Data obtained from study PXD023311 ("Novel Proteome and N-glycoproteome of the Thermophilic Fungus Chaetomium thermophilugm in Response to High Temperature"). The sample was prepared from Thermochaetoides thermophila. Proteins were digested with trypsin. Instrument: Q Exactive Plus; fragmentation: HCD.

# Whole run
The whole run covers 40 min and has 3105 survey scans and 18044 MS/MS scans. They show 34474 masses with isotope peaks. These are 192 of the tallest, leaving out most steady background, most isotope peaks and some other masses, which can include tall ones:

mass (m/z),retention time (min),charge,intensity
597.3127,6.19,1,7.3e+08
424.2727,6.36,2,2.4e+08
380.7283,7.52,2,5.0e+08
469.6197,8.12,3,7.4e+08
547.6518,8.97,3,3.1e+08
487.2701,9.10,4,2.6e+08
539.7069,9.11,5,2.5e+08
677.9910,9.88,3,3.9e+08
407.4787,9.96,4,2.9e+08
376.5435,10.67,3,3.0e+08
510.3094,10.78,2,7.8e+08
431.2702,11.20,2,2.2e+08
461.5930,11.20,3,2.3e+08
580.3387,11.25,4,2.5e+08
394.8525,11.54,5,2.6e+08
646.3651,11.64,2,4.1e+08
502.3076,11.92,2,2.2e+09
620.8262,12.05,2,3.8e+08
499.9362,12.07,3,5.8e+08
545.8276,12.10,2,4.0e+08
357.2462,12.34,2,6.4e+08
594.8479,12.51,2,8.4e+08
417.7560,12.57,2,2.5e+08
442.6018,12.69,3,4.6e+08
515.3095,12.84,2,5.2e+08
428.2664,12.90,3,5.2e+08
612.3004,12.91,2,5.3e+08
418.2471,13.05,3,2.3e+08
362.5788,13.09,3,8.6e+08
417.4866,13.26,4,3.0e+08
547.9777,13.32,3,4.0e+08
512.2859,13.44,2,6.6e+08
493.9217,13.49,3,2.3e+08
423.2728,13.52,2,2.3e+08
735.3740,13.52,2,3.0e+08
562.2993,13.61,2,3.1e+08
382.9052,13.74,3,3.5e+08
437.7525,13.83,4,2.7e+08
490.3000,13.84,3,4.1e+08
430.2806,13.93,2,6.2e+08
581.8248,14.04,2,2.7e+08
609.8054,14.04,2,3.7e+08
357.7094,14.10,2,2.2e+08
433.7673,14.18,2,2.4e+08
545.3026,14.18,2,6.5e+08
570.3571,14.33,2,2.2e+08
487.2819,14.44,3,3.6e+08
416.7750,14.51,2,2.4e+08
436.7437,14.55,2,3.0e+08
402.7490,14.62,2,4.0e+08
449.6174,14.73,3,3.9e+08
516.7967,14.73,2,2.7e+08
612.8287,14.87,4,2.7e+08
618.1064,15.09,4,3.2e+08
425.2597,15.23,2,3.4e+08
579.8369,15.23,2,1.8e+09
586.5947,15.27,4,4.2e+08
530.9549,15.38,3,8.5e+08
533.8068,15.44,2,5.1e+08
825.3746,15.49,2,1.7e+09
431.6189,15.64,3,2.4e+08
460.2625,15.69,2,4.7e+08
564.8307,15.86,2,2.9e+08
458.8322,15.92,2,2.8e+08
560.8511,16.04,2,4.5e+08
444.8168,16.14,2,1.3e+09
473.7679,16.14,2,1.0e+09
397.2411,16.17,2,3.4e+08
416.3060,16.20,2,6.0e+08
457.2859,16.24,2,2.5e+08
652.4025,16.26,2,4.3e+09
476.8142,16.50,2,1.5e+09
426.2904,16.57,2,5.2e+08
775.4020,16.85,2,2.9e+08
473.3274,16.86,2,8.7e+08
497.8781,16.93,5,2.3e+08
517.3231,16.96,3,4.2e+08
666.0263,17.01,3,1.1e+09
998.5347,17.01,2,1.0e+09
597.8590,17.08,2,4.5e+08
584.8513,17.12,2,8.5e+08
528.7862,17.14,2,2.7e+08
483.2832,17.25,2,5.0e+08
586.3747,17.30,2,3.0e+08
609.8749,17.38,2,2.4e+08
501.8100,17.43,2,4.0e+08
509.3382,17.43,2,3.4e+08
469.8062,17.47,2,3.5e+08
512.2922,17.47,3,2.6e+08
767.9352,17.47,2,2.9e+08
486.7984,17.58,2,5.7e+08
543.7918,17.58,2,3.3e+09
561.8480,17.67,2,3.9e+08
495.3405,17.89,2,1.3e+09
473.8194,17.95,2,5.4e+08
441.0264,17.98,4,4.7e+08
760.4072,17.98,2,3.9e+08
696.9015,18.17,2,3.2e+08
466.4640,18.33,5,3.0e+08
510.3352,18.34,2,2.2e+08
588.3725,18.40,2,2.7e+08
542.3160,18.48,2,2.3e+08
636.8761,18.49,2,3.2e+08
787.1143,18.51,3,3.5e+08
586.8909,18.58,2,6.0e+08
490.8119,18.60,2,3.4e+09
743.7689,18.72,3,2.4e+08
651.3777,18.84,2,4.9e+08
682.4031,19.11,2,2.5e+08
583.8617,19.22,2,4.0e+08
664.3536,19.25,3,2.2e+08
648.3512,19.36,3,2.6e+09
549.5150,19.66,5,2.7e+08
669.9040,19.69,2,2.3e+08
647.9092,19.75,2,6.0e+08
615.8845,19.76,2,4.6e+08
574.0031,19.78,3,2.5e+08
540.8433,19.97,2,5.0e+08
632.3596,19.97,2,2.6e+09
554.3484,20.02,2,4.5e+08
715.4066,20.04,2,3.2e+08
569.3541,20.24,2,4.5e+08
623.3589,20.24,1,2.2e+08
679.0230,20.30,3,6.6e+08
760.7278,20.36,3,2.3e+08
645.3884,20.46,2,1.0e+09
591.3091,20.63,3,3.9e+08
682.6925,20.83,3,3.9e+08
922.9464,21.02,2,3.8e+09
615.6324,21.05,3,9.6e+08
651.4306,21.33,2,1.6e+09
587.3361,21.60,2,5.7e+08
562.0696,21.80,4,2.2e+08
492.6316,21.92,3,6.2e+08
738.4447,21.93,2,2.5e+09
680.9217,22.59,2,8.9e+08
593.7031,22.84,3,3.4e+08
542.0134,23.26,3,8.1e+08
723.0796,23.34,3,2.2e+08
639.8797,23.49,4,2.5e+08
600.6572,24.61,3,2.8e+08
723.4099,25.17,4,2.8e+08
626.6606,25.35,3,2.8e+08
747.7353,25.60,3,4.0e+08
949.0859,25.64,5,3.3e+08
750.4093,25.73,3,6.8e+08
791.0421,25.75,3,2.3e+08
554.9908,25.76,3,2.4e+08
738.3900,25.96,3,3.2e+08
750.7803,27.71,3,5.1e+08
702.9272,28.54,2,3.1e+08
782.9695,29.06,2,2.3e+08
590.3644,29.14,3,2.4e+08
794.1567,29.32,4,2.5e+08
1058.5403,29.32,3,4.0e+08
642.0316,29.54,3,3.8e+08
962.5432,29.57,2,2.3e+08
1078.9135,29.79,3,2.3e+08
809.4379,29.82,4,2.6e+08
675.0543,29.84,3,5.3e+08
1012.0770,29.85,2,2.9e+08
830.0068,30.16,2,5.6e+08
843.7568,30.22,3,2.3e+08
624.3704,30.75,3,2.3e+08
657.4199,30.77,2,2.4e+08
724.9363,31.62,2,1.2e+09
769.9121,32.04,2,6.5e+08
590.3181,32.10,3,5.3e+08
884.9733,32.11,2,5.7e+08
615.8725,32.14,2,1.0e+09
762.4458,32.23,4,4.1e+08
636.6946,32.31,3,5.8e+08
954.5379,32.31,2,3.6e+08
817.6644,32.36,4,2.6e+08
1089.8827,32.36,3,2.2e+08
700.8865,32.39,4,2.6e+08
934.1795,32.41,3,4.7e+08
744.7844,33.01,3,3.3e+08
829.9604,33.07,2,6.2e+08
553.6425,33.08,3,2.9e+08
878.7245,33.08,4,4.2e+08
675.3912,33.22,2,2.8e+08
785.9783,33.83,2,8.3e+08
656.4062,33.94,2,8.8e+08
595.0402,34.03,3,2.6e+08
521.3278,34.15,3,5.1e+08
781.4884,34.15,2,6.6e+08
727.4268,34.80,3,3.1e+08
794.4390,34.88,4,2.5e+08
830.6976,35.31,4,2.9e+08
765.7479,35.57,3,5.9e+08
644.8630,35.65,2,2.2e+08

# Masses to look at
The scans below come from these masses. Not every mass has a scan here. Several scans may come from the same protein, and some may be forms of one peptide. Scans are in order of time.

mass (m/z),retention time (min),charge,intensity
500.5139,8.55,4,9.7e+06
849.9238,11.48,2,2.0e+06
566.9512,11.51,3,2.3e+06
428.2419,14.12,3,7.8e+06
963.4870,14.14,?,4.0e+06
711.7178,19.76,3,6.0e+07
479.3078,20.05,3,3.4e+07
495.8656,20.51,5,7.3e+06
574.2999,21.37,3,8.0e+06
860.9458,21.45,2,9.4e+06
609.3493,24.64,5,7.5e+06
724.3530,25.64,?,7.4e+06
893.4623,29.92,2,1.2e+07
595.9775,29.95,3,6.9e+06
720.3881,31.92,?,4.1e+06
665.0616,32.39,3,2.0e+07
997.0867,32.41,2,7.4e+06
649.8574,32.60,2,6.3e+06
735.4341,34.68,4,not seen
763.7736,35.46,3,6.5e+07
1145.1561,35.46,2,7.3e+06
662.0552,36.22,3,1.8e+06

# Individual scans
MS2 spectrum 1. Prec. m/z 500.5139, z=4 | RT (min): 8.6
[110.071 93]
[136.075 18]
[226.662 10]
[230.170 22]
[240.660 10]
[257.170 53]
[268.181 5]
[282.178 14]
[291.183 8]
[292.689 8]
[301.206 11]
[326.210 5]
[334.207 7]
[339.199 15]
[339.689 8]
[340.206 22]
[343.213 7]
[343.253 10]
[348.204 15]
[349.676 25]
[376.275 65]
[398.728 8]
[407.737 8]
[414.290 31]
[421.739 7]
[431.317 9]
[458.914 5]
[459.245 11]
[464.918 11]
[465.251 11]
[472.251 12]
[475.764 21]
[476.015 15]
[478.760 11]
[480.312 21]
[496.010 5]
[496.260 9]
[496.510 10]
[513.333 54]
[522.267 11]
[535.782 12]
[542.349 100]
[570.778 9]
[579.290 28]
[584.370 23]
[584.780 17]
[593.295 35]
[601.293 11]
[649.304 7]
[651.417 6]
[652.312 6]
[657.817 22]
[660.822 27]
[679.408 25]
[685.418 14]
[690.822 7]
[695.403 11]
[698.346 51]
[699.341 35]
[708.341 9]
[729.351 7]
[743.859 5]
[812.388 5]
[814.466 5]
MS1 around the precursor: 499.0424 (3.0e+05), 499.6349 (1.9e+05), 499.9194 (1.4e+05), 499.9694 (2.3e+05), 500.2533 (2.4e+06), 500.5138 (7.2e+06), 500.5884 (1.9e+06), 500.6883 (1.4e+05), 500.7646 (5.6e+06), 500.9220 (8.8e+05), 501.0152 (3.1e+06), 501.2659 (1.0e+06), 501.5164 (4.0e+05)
Peptide: (+229.16)-AIQHYNNDETAHK(+229.16)
ID confidence: 99%
Also possible: none in contention
Peak annotations:
376.28  y1
513.33  y2
257.17  y2 2+
584.37  y3
292.69  y3 2+
685.42  y4
343.21  y4 2+
814.47  y5
407.74  y5 2+
465.25  y6 2+
522.27  y7 2+
579.29  y8 2+
660.82  y9 2+
729.35  y10 2+
301.21  b1
414.29  b2
542.35  b3
679.41  b4
340.21  b4 2+
421.74  b5 2+
478.76  b6 2+
535.78  b7 2+
593.30  b8 2+
657.82  b9 2+
708.34  b10 2+
743.86  b11 2+
812.39  b12 2+
334.21  y4-H2O 2+
398.73  y5-H2O 2+
570.78  y8-NH3 2+
652.31  y9-NH3 2+
584.78  b8-NH3 2+
649.30  b9-NH3 2+
699.34  b10-H2O 2+
651.42  a4
496.01  p-H2O 4+
496.26  p-NH3 4+
110.07  Imm-H
136.08  Imm-Y
230.17  intact tag
496.51  p-NH3 4+ iso1

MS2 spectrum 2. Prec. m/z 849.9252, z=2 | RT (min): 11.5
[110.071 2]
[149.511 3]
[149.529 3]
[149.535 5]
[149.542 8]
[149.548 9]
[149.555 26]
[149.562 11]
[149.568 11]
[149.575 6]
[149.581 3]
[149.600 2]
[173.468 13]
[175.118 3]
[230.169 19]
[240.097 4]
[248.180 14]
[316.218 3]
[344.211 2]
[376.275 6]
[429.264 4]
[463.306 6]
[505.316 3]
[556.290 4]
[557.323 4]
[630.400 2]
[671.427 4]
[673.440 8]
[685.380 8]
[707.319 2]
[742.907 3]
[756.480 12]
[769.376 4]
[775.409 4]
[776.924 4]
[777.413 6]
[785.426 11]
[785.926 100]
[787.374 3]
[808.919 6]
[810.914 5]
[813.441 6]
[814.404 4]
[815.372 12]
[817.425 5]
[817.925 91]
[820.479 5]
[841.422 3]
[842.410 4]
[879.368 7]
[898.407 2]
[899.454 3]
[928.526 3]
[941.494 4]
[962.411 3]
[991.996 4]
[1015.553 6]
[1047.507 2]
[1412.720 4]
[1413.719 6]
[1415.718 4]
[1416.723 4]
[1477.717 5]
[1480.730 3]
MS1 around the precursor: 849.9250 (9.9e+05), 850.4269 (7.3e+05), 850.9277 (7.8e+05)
Peptide: (+229.16)-NM(+15.99)ESGDM(+15.99)PISK(+229.16)
ID confidence: 90%
Also possible: none in contention
Peak annotations:
376.28  y1
463.31  y2
673.44  y4
820.48  y5
344.21  b1
707.32  b4
879.37  b6
756.48  y5-CH4SO
928.53  y7-CH4SO
1015.55  y8-CH4SO
556.29  b3-CH4SO
815.37  b6-CH4SO
316.22  a1
817.93  p-CH4SO 2+
230.17  intact tag

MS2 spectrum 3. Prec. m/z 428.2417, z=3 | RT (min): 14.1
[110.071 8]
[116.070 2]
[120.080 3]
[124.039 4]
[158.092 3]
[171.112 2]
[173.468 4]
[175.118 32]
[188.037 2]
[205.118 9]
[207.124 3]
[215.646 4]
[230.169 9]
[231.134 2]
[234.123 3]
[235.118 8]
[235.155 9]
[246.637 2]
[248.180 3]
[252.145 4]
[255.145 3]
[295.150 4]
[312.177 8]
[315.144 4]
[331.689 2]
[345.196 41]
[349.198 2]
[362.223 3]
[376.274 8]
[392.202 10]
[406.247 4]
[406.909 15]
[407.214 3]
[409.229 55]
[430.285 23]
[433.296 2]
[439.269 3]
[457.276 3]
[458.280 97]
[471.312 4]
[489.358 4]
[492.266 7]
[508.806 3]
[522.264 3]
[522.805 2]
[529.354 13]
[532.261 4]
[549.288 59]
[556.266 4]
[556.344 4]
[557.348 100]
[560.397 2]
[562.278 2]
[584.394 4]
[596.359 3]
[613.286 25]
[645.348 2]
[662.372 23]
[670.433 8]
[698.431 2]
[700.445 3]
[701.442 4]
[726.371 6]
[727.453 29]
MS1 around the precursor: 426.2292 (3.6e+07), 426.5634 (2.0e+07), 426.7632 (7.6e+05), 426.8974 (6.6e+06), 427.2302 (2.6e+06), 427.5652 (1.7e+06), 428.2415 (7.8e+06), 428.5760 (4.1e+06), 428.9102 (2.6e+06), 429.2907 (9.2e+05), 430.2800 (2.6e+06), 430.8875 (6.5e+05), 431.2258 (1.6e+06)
Peptide: (+229.16)-DIVIGM(+15.99)PHR
ID confidence: 99%
Also possible: none in contention
Peak annotations:
175.12  y1
312.18  y2
409.23  y3
205.12  y3 2+
556.27  y4
613.29  y5
726.37  y6
345.20  b1
458.28  b2
557.35  b3
670.43  b4
727.45  b5
158.09  y1-NH3
295.15  y2-NH3
392.20  y3-NH3
492.27  y4-CH4SO
549.29  y5-CH4SO
662.37  y6-CH4SO
430.29  a2
529.35  a3
406.91  p-CH4SO 3+
171.11  int. IG
207.12  int. PH-CO
235.12  int. PH
110.07  Imm-H
230.17  intact tag

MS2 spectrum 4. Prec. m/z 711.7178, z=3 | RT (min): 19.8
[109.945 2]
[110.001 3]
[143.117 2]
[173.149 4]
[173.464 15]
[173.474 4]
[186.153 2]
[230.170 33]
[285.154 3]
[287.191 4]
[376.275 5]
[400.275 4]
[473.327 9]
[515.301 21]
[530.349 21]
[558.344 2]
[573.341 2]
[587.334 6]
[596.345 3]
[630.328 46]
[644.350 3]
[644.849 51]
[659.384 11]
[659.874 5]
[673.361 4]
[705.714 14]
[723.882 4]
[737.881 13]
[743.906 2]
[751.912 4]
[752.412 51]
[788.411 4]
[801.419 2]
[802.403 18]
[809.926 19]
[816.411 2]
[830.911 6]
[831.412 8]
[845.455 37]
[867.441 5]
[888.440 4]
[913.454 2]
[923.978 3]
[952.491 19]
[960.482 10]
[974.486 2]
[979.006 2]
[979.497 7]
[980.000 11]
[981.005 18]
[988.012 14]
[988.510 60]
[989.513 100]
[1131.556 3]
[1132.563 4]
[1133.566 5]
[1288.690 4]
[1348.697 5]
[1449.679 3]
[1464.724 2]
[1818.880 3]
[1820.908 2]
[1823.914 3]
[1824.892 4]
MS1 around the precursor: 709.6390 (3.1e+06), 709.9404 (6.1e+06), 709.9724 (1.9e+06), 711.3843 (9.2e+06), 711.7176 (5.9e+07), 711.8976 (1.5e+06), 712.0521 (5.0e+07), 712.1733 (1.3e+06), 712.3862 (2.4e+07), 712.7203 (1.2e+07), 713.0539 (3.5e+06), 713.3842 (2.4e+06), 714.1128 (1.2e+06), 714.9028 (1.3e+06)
Peptide: (+229.16)-GLDDWK(+229.16)DGEEGPK(+229.16)
ID confidence: 99%
Also possible: none in contention
Peak annotations:
376.28  y1
473.33  y2
530.35  y3
845.46  y6
960.48  y7
752.41  y9 2+
809.93  y10 2+
867.44  y11 2+
923.98  y12 2+
287.19  b1
400.28  b2
515.30  b3
630.33  b4
816.41  b5
587.33  b6 2+
1288.69  b7
644.85  b7 2+
673.36  b8 2+
737.88  b9 2+
802.40  b10 2+
830.91  b11 2+
743.91  y9-NH3 2+
801.42  y10-NH3 2+
788.41  a5
705.71  p-H2O 3+
230.17  intact tag
831.41  b11 2+ iso1

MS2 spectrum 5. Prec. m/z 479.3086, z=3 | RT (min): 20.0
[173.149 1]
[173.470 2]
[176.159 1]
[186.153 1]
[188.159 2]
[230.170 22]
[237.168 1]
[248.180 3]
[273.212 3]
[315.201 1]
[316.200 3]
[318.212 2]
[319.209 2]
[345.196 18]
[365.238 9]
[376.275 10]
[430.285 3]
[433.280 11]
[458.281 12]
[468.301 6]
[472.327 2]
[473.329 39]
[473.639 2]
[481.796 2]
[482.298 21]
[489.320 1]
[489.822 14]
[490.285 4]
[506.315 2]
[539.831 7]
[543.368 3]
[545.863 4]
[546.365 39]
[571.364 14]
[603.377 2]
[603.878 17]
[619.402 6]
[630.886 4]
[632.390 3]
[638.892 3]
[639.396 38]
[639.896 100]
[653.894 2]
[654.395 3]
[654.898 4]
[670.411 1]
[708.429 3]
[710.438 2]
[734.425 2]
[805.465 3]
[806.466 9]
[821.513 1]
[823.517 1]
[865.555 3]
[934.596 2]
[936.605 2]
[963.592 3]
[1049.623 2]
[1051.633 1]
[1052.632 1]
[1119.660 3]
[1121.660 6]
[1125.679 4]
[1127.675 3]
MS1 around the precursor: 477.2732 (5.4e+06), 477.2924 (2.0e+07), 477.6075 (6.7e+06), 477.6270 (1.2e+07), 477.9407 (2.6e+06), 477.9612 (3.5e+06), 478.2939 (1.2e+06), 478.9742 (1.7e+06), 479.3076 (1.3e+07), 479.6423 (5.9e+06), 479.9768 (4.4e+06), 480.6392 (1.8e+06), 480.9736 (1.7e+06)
Peptide: unassigned

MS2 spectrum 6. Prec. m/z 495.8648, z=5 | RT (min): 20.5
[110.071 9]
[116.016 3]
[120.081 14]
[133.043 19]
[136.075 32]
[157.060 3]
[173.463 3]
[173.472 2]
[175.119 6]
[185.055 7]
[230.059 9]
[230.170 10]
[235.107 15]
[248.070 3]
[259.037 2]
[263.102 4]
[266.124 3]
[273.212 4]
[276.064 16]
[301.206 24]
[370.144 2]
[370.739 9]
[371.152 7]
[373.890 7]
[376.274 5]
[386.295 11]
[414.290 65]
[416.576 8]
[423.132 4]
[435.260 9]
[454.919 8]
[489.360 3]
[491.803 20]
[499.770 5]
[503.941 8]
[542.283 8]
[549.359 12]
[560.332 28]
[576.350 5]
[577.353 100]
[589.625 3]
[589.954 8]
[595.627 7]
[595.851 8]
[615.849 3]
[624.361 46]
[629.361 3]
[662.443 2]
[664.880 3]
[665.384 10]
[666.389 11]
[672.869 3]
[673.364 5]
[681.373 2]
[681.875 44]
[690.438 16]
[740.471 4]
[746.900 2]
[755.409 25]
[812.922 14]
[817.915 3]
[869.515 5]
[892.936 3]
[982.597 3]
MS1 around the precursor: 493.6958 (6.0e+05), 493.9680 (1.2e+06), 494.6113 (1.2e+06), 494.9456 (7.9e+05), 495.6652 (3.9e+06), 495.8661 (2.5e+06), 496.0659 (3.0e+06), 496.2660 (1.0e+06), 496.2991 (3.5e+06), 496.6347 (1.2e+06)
Peptide: (+229.16)-AIYIC(+57.02)DFDGAHLEAHK(+229.16)R with an M+1 precursor
ID confidence: 99%
Also possible: none in contention
Peak annotations:
175.12  y1
740.47  y4
370.74  y4 2+
869.52  y5
435.26  y5 2+
982.60  y6
491.80  y6 2+
560.33  y7 2+
373.89  y7 3+
595.85  y8 2+
624.36  y9 2+
416.58  y9 3+
681.88  y10 2+
454.92  y10 3+
755.41  y11 2+
503.94  y11 3+
812.92  y12 2+
542.28  y12 3+
892.94  y13 2+
595.63  y13 3+
301.21  b1
414.29  b2
577.35  b3
690.44  b4
615.85  y9-NH3 2+
672.87  y10-H2O 2+
673.36  y10-NH3 2+
746.90  y11-NH3 2+
273.21  a1
386.30  a2
549.36  a3
662.44  a4
235.11  int. DF-CO
248.07  int. C(+57.02)D-CO
263.10  int. DF
266.12  int. GAH
276.06  int. C(+57.02)D
423.13  int. C(+57.02)DF
110.07  Imm-H
120.08  Imm-F
133.04  Imm-C(cam)
136.08  Imm-Y
230.17  intact tag

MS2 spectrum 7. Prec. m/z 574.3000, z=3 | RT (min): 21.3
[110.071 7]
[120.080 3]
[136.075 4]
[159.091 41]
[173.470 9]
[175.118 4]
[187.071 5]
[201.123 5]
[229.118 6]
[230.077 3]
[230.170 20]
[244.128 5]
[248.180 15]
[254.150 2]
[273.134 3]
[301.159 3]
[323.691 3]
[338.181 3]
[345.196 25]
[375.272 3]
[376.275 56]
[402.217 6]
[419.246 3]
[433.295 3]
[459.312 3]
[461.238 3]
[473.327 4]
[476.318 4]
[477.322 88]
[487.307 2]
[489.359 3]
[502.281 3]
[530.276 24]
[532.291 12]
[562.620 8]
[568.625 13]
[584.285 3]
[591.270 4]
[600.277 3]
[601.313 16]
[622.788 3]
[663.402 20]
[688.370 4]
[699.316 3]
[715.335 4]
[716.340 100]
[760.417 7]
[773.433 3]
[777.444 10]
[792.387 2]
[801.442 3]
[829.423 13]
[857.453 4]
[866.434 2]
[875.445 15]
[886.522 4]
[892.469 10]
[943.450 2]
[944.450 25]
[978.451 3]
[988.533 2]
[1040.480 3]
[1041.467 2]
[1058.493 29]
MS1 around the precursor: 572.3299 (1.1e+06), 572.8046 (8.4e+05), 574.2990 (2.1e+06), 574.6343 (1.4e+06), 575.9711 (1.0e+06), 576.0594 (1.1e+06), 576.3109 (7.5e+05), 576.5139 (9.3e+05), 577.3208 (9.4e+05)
Peptide: (+229.16)-N(+0.98)GQADIDNWTK(+229.16)
ID confidence: 99%
Also possible: none in contention
Peak annotations:
376.28  y1
477.32  y2
663.40  y3
777.44  y4
892.47  y5
345.20  b1
402.22  b2
530.28  b3
601.31  b4
716.34  b5
829.42  b6
944.45  b7
1058.49  b8
459.31  y2-H2O
323.69  y3-NH3 2+
760.42  y4-NH3
875.45  y5-NH3
988.53  y6-NH3
584.29  b4-NH3
699.32  b5-NH3
1040.48  b8-H2O
1041.47  b8-NH3
502.28  a3
568.63  p-NH3 3+
187.07  int. AD
201.12  int. DI-CO
229.12  int. DI
230.08  int. DN
159.09  Imm-W
230.17  intact tag

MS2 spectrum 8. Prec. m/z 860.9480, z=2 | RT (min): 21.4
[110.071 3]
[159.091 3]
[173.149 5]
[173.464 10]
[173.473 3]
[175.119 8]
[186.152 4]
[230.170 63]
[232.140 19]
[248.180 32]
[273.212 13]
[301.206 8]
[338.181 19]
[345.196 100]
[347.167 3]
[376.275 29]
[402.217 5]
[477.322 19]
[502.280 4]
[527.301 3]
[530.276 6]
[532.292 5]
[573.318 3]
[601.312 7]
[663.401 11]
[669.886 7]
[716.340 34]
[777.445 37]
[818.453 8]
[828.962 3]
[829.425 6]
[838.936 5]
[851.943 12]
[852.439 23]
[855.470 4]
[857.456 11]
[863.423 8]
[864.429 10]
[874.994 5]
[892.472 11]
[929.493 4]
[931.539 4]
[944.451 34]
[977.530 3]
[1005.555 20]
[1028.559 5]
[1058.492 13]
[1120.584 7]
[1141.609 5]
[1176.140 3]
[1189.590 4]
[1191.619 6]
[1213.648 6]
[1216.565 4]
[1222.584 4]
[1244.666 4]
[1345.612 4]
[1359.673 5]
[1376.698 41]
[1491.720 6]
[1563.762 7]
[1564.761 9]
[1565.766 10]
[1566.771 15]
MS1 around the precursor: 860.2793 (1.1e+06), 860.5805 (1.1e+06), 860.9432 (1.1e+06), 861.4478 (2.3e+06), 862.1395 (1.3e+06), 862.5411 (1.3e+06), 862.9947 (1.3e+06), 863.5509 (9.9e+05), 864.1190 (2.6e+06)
The same neutral mass as scan 7, in a different charge state and at about the same time. The peaks in common include that scan's b6, b7, b8, y1, y2, y3, y4 and y5.
Peptide: (+229.16)-N(+0.98)GQADIDNWTK(+229.16)
ID confidence: 99%
Also possible: none in contention
Peak annotations:
376.28  y1
477.32  y2
663.40  y3
777.45  y4
892.47  y5
1005.56  y6
1120.58  y7
1191.62  y8
1376.70  y10
345.20  b1
402.22  b2
530.28  b3
601.31  b4
716.34  b5
829.43  b6
944.45  b7
1058.49  b8
1345.61  b10
1359.67  y10-NH3
502.28  a3
573.32  a4
851.94  p-H2O 2+
852.44  p-NH3 2+
159.09  Imm-W
230.17  intact tag

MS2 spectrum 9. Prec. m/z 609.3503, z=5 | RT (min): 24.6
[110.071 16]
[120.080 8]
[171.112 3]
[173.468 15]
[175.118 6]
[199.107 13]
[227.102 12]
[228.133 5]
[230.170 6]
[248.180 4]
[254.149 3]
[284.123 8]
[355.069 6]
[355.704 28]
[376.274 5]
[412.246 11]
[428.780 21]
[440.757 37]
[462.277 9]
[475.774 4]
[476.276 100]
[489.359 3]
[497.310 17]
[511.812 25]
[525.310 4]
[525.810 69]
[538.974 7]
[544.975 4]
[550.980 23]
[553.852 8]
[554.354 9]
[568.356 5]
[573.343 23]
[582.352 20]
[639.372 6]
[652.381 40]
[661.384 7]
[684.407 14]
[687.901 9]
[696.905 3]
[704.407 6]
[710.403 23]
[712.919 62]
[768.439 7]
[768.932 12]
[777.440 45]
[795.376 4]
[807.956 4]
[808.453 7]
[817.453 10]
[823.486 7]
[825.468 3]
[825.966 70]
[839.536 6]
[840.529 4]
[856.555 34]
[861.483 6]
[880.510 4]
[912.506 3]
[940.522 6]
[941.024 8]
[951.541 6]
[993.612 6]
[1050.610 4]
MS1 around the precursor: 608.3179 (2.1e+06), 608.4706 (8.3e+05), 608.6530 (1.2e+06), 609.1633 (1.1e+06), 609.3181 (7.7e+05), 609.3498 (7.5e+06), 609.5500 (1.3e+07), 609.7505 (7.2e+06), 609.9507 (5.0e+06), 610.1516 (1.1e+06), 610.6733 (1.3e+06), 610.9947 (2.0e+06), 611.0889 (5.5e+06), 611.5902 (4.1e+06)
Peptide: (+229.16)-TLEHIGAVIGTAPEGFNLHPNLK(+229.16)R
ID confidence: 99%
Also possible: none in contention
Peak annotations:
175.12  y1
856.56  y5
428.78  y5 2+
993.61  y6
497.31  y6 2+
553.85  y7 2+
684.41  y9 2+
712.92  y10 2+
777.44  y11 2+
825.97  y12 2+
550.98  y12 3+
861.48  y13 2+
940.52  y15 2+
573.34  b3
710.40  b4
355.70  b4 2+
823.49  b5
412.25  b5 2+
880.51  b6
440.76  b6 2+
951.54  b7
476.28  b7 2+
1050.61  b8
525.81  b8 2+
582.35  b9 2+
661.38  b11 2+
696.91  b12 2+
704.41  y10-NH3 2+
768.44  y11-H2O 2+
768.93  y11-NH3 2+
817.45  y12-NH3 2+
652.38  b11-H2O 2+
687.90  b12-H2O 2+
171.11  int. IG
199.11  int. PE-CO
227.10  int. PE
228.13  int. NL
284.12  int. PEG
110.07  Imm-H
120.08  Imm-F
230.17  intact tag
554.35  y7 2+ iso1
941.02  y15 2+ iso1

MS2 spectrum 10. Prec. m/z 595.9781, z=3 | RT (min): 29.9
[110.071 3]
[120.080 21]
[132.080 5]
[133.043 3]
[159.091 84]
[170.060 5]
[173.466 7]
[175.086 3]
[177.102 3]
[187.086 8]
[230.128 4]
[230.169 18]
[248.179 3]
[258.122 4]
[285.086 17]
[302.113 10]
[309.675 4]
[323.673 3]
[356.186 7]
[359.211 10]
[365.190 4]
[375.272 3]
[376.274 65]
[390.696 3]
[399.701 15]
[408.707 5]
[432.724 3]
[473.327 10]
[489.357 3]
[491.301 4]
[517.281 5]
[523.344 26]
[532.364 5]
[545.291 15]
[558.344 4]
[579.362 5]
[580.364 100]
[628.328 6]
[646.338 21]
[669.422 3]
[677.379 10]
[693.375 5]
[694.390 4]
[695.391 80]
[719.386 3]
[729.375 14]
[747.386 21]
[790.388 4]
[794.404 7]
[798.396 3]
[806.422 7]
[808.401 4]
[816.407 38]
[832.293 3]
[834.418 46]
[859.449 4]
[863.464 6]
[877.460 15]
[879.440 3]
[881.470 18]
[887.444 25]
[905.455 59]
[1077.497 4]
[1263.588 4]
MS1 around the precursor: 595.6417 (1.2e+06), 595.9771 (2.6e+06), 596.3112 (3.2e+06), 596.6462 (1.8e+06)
Peptide: (+229.16)-EWTTSAWN(+0.98)GFK(+229.16)
ID confidence: 99%
Also possible: none in contention
Peak annotations:
376.27  y1
523.34  y2
580.36  y3
695.39  y4
881.47  y5
359.21  b1
545.29  b2
646.34  b3
747.39  b4
834.42  b5
905.46  b6
1263.59  b9
677.38  y4-H2O
432.72  y5-NH3 2+
628.33  b3-H2O
729.38  b4-H2O
816.41  b5-H2O
887.44  b6-H2O
719.39  a4
806.42  a5
877.46  a6
230.13  int. AW-CO
258.12  int. AW
302.11  int. WN(+0.98)
120.08  Imm-F
159.09  Imm-W
230.17  intact tag

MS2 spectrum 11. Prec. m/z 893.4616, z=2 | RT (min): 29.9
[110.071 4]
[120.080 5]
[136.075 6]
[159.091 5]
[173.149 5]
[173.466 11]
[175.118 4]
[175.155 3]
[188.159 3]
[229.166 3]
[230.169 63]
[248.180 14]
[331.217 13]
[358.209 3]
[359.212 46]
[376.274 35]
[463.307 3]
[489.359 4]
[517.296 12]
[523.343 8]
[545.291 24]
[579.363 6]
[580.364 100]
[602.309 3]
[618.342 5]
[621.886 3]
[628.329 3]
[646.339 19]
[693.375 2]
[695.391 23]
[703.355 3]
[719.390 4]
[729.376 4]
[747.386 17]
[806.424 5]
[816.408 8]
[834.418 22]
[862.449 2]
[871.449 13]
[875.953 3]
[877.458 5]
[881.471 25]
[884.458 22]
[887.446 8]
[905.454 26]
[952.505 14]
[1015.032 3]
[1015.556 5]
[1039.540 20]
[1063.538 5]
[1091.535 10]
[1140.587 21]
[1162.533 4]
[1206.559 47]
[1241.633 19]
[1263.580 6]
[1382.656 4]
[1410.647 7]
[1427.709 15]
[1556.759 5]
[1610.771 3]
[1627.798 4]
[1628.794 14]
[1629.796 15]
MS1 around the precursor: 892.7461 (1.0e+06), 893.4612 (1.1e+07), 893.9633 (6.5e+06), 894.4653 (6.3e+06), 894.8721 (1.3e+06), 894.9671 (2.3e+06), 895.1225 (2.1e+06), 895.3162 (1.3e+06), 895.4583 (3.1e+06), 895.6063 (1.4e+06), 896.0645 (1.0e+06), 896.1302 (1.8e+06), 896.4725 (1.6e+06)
Same neutral mass as scan 10, in a different charge state and at about the same time. Shared peaks include scan 10's b5, b6, b9, y1, y2, y3, y4 and y5.
Peptide: (+229.16)-EWTTSAWN(+0.98)GFK(+229.16)
ID confidence: 99%
Also possible: none in contention
Peak annotations:
376.27  y1
523.34  y2
580.36  y3
695.39  y4
881.47  y5
952.51  y6
1039.54  y7
1140.59  y8
1241.63  y9
1427.71  y10
359.21  b1
545.29  b2
646.34  b3
747.39  b4
834.42  b5
905.45  b6
1091.54  b7
1206.56  b8
1263.58  b9
1410.65  b10
628.33  b3-H2O
729.38  b4-H2O
816.41  b5-H2O
887.45  b6-H2O
331.22  a1
517.30  a2
618.34  a3
719.39  a4
806.42  a5
877.46  a6
1063.54  a7
1382.66  a10
884.46  p-H2O 2+
120.08  Imm-F
159.09  Imm-W
230.17  intact tag

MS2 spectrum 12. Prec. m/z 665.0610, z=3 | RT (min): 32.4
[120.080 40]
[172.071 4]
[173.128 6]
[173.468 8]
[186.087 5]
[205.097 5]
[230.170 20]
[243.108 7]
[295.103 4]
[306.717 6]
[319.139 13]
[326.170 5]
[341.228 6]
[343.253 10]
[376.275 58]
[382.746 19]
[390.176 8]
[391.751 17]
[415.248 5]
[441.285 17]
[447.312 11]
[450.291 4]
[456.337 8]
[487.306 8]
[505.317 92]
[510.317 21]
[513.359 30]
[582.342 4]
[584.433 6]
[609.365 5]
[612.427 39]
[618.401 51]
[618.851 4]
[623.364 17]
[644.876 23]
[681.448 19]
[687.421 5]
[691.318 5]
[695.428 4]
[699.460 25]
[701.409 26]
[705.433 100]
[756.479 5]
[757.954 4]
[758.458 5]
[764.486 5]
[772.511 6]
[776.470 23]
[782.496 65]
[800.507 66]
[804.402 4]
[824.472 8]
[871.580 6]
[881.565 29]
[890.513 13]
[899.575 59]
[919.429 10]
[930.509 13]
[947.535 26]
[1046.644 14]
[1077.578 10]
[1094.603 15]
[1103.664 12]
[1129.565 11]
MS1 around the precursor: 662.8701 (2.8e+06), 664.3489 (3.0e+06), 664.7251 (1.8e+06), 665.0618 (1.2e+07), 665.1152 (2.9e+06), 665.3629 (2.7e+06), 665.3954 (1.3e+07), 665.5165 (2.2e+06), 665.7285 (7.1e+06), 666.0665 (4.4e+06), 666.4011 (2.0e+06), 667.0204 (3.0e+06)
Peptide: (+229.16)-ILGVSTVFGNASLEK(+229.16)
ID confidence: 99%
Also possible: none in contention
Peak annotations:
376.28  y1
505.32  y2
618.40  y3
705.43  y4
776.47  y5
890.51  y6
947.54  y7
1094.60  y8
343.25  b1
456.34  b2
513.36  b3
612.43  b4
699.46  b5
800.51  b6
899.58  b7
1046.64  b8
1103.66  b9
487.31  y2-H2O
687.42  y4-H2O
758.46  y5-H2O
930.51  y7-NH3
1077.58  y8-NH3
681.45  b5-H2O
782.50  b6-H2O
881.57  b7-H2O
584.43  a4
772.51  a6
871.58  a7
172.07  int. GN
186.09  int. NA
205.10  int. FG
243.11  int. GNA
319.14  int. FGN
390.18  int. FGNA
120.08  Imm-F
230.17  intact tag

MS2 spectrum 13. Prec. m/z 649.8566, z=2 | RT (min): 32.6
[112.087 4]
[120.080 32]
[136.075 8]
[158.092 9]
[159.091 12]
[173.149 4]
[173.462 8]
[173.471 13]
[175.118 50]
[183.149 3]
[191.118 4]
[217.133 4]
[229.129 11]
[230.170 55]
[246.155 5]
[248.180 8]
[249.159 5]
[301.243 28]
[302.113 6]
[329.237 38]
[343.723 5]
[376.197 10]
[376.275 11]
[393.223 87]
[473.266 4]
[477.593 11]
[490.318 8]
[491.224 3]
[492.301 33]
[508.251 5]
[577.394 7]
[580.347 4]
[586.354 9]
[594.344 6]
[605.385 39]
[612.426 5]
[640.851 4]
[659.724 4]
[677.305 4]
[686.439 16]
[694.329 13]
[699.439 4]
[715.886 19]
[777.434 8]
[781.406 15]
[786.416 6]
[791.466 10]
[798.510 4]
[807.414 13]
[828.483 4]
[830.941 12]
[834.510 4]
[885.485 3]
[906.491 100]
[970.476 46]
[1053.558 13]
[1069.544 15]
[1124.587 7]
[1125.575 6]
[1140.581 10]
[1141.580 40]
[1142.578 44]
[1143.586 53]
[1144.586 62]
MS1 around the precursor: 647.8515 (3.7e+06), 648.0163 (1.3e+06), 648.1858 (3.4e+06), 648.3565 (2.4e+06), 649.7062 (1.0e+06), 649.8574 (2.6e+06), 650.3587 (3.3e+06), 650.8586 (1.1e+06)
Peptide: (+229.16)-VYIWDFAR
ID confidence: 99%
Also possible: none in contention
Peak annotations:
175.12  y1
246.16  y2
393.22  y3
508.25  y4
694.33  y5
807.41  y6
970.48  y7
329.24  b1
492.30  b2
605.39  b3
791.47  b4
906.49  b5
1053.56  b6
1124.59  b7
158.09  y1-NH3
229.13  y2-NH3
376.20  y3-NH3
491.22  y4-NH3
677.31  y5-NH3
301.24  a1
577.39  a3
640.85  p-H2O 2+
302.11  int. WD
112.09  Imm-R-NH3
120.08  Imm-F
136.08  Imm-Y
159.09  Imm-W
230.17  intact tag

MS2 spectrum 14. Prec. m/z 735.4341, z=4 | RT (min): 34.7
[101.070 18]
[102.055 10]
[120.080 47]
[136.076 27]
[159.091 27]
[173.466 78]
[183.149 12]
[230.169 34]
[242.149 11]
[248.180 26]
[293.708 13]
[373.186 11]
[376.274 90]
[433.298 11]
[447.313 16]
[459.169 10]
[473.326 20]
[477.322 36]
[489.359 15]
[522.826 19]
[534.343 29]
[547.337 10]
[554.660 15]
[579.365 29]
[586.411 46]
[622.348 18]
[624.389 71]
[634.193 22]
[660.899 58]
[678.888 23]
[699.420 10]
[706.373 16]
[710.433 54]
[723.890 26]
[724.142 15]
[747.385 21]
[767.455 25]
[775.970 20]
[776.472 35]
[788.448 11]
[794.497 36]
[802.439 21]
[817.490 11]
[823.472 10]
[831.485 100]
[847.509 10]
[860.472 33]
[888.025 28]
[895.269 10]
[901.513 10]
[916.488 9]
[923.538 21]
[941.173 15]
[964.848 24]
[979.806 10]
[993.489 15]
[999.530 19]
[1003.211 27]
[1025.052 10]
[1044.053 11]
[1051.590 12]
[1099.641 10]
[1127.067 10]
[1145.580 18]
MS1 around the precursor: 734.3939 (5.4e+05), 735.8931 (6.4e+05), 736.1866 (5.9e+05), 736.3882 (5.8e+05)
Peptide: (+229.16)-K(+229.16)TQLDIYVNQLLQEGIFTK(+229.16)
ID confidence: 99%
Also possible: none in contention
Peak annotations:
376.27  y1
477.32  y2
624.39  y3
794.50  y5
923.54  y6
1051.59  y7
522.83  b5 2+
579.37  b6 2+
660.90  b7 2+
710.43  b8 2+
767.46  b9 2+
831.49  b10 2+
888.03  b11 2+
242.15  int. QL
101.07  Imm-Q
102.06  Imm-E
120.08  Imm-F
136.08  Imm-Y
230.17  intact tag

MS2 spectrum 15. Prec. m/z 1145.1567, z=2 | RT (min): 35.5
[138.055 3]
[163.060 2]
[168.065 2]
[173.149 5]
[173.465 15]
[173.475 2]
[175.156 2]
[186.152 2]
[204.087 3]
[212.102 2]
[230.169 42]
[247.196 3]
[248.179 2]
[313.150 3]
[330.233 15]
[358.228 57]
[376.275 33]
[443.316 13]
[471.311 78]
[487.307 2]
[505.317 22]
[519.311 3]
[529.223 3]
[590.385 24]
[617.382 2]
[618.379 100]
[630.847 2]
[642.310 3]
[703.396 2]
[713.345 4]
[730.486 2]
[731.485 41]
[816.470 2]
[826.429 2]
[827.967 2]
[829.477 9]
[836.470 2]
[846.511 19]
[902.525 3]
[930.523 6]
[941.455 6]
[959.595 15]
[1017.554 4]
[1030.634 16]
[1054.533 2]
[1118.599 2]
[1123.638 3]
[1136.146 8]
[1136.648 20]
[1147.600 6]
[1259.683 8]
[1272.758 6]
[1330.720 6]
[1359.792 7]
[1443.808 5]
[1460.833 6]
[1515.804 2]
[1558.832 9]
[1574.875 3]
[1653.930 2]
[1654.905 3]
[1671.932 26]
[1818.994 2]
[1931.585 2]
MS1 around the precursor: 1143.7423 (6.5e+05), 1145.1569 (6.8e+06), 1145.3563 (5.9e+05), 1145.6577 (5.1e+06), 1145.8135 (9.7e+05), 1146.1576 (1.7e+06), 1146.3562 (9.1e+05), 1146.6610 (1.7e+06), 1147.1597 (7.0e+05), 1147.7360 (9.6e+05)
Peptide: (+229.16)-QLFPNTSELALDLLEK(+229.16)
ID confidence: 99%
Also possible: none in contention
Peak annotations:
376.28  y1
505.32  y2
731.49  y4
846.51  y5
959.60  y6
1030.63  y7
1272.76  y9
1359.79  y10
1460.83  y11
1574.88  y12
836.47  y13 2+
1818.99  y14
358.23  b1
471.31  b2
618.38  b3
829.48  b5
930.52  b6
1017.55  b7
1259.68  b9
1330.72  b10
1443.81  b11
1558.83  b12
487.31  y2-H2O
330.23  a1
443.32  a2
590.39  a3
902.53  a6
1136.15  p-H2O 2+
1136.65  p-NH3 2+
212.10  int. PN
313.15  int. PNT
529.22  int. PNTSE
642.31  int. PNTSEL
230.17  intact tag

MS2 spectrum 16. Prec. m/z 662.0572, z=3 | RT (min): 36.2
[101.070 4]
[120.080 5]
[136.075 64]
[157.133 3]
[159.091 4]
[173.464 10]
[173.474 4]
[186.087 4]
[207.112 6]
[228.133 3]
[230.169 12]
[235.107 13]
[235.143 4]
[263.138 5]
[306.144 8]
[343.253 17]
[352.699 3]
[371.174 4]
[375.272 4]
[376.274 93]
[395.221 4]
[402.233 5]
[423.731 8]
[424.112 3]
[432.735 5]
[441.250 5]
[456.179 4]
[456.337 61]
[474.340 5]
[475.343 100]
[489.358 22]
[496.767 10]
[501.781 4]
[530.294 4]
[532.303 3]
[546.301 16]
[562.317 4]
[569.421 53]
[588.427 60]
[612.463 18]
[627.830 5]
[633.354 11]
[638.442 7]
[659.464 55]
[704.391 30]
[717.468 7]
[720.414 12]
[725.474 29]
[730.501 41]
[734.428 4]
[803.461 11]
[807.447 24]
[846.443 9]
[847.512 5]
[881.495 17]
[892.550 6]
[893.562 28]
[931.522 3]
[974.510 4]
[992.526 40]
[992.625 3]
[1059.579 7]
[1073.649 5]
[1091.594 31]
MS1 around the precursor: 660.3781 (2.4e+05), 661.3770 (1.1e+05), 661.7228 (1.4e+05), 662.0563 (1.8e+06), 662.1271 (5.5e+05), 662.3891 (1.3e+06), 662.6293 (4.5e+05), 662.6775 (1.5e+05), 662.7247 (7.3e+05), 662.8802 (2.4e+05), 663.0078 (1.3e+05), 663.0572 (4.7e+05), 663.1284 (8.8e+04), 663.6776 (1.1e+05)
Peptide: (+229.16)-LILC(+47.98)SGQVYAALVK(+229.16)
ID confidence: 90%
Also possible: none in contention
Peak annotations:
376.27  y1
475.34  y2
588.43  y3
659.46  y4
730.50  y5
893.56  y6
992.63  y7
343.25  b1
456.34  b2
569.42  b3
720.41  b4
807.45  b5
992.53  b7
1091.59  b8
974.51  b7-H2O
186.09  int. GQ
207.11  int. YA-CO
228.13  int. QV
235.11  int. YA
235.14  int. VY-CO
263.14  int. VY
306.14  int. YAA
424.11  int. C(+47.98)SGQ
101.07  Imm-Q
136.08  Imm-Y
230.17  intact tag

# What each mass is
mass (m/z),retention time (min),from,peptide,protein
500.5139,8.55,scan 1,(+229.16)-AIQHYNNDETAHK(+229.16),"2-oxoglutarate dehydrogenase, mitochondrial (G0RZ09)"
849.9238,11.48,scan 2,(+229.16)-NM(+15.99)ESGDM(+15.99)PISK(+229.16),"2-oxoglutarate dehydrogenase, mitochondrial (G0RZ09)"
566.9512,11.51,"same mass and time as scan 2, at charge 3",(+229.16)-NM(+15.99)ESGDM(+15.99)PISK(+229.16),"2-oxoglutarate dehydrogenase, mitochondrial (G0RZ09)"
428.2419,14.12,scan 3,(+229.16)-DIVIGM(+15.99)PHR,"2-oxoglutarate dehydrogenase, mitochondrial (G0RZ09)"
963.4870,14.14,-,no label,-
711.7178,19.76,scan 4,(+229.16)-GLDDWK(+229.16)DGEEGPK(+229.16),glutamate--tRNA ligase (G0S5P0)
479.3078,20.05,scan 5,no label,-
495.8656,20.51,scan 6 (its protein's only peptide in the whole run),(+229.16)-AIYIC(+57.02)DFDGAHLEAHK(+229.16)R with an M+1 precursor,Uncharacterized protein (G0RZ45) (rests on one peptide)
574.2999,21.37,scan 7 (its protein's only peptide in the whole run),(+229.16)-N(+0.98)GQADIDNWTK(+229.16),Nitronate monooxygenase domain-containing protein (G0SI66) (rests on one peptide)
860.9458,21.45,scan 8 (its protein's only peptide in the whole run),(+229.16)-N(+0.98)GQADIDNWTK(+229.16),Nitronate monooxygenase domain-containing protein (G0SI66) (rests on one peptide)
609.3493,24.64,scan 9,(+229.16)-TLEHIGAVIGTAPEGFNLHPNLK(+229.16)R,"2-oxoglutarate dehydrogenase, mitochondrial (G0RZ09)"
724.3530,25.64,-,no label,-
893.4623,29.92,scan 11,(+229.16)-EWTTSAWN(+0.98)GFK(+229.16),"2-oxoglutarate dehydrogenase, mitochondrial (G0RZ09)"
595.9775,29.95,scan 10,(+229.16)-EWTTSAWN(+0.98)GFK(+229.16),"2-oxoglutarate dehydrogenase, mitochondrial (G0RZ09)"
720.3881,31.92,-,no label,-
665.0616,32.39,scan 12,(+229.16)-ILGVSTVFGNASLEK(+229.16),Uridine nucleosidase-like protein (G0SDV6)
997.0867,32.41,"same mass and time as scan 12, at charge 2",(+229.16)-ILGVSTVFGNASLEK(+229.16),Uridine nucleosidase-like protein (G0SDV6)
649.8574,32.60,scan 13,(+229.16)-VYIWDFAR,glutamate--tRNA ligase (G0S5P0)
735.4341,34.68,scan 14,(+229.16)-K(+229.16)TQLDIYVNQLLQEGIFTK(+229.16),"2-oxoglutarate dehydrogenase, mitochondrial (G0RZ09)"
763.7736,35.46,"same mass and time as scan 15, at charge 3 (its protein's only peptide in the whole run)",(+229.16)-QLFPNTSELALDLLEK(+229.16),Mitogen-activated protein kinase (G0SB08) (rests on one peptide)
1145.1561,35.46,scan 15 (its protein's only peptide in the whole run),(+229.16)-QLFPNTSELALDLLEK(+229.16),Mitogen-activated protein kinase (G0SB08) (rests on one peptide)
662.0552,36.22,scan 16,(+229.16)-LILC(+47.98)SGQVYAALVK(+229.16),"2-oxoglutarate dehydrogenase, mitochondrial (G0RZ09)"

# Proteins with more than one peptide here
- Scans 1, 2, 3, 9, 10, 11, 14 and 16: 7 peptides of 2-oxoglutarate dehydrogenase, mitochondrial (CTHT_0001270, G0RZ09, Chaetomium thermophilum). These scans cover residues 95-105, 318-326, 403-415, 548-566, 596-606, 627-650 and 914-927 of its 1042 residues.
- Scans 4 and 13: 2 peptides of glutamate--tRNA ligase (CTHT_0024950, G0S5P0, Chaetomium thermophilum). These scans cover residues 343-350 and 608-620 of its 637 residues.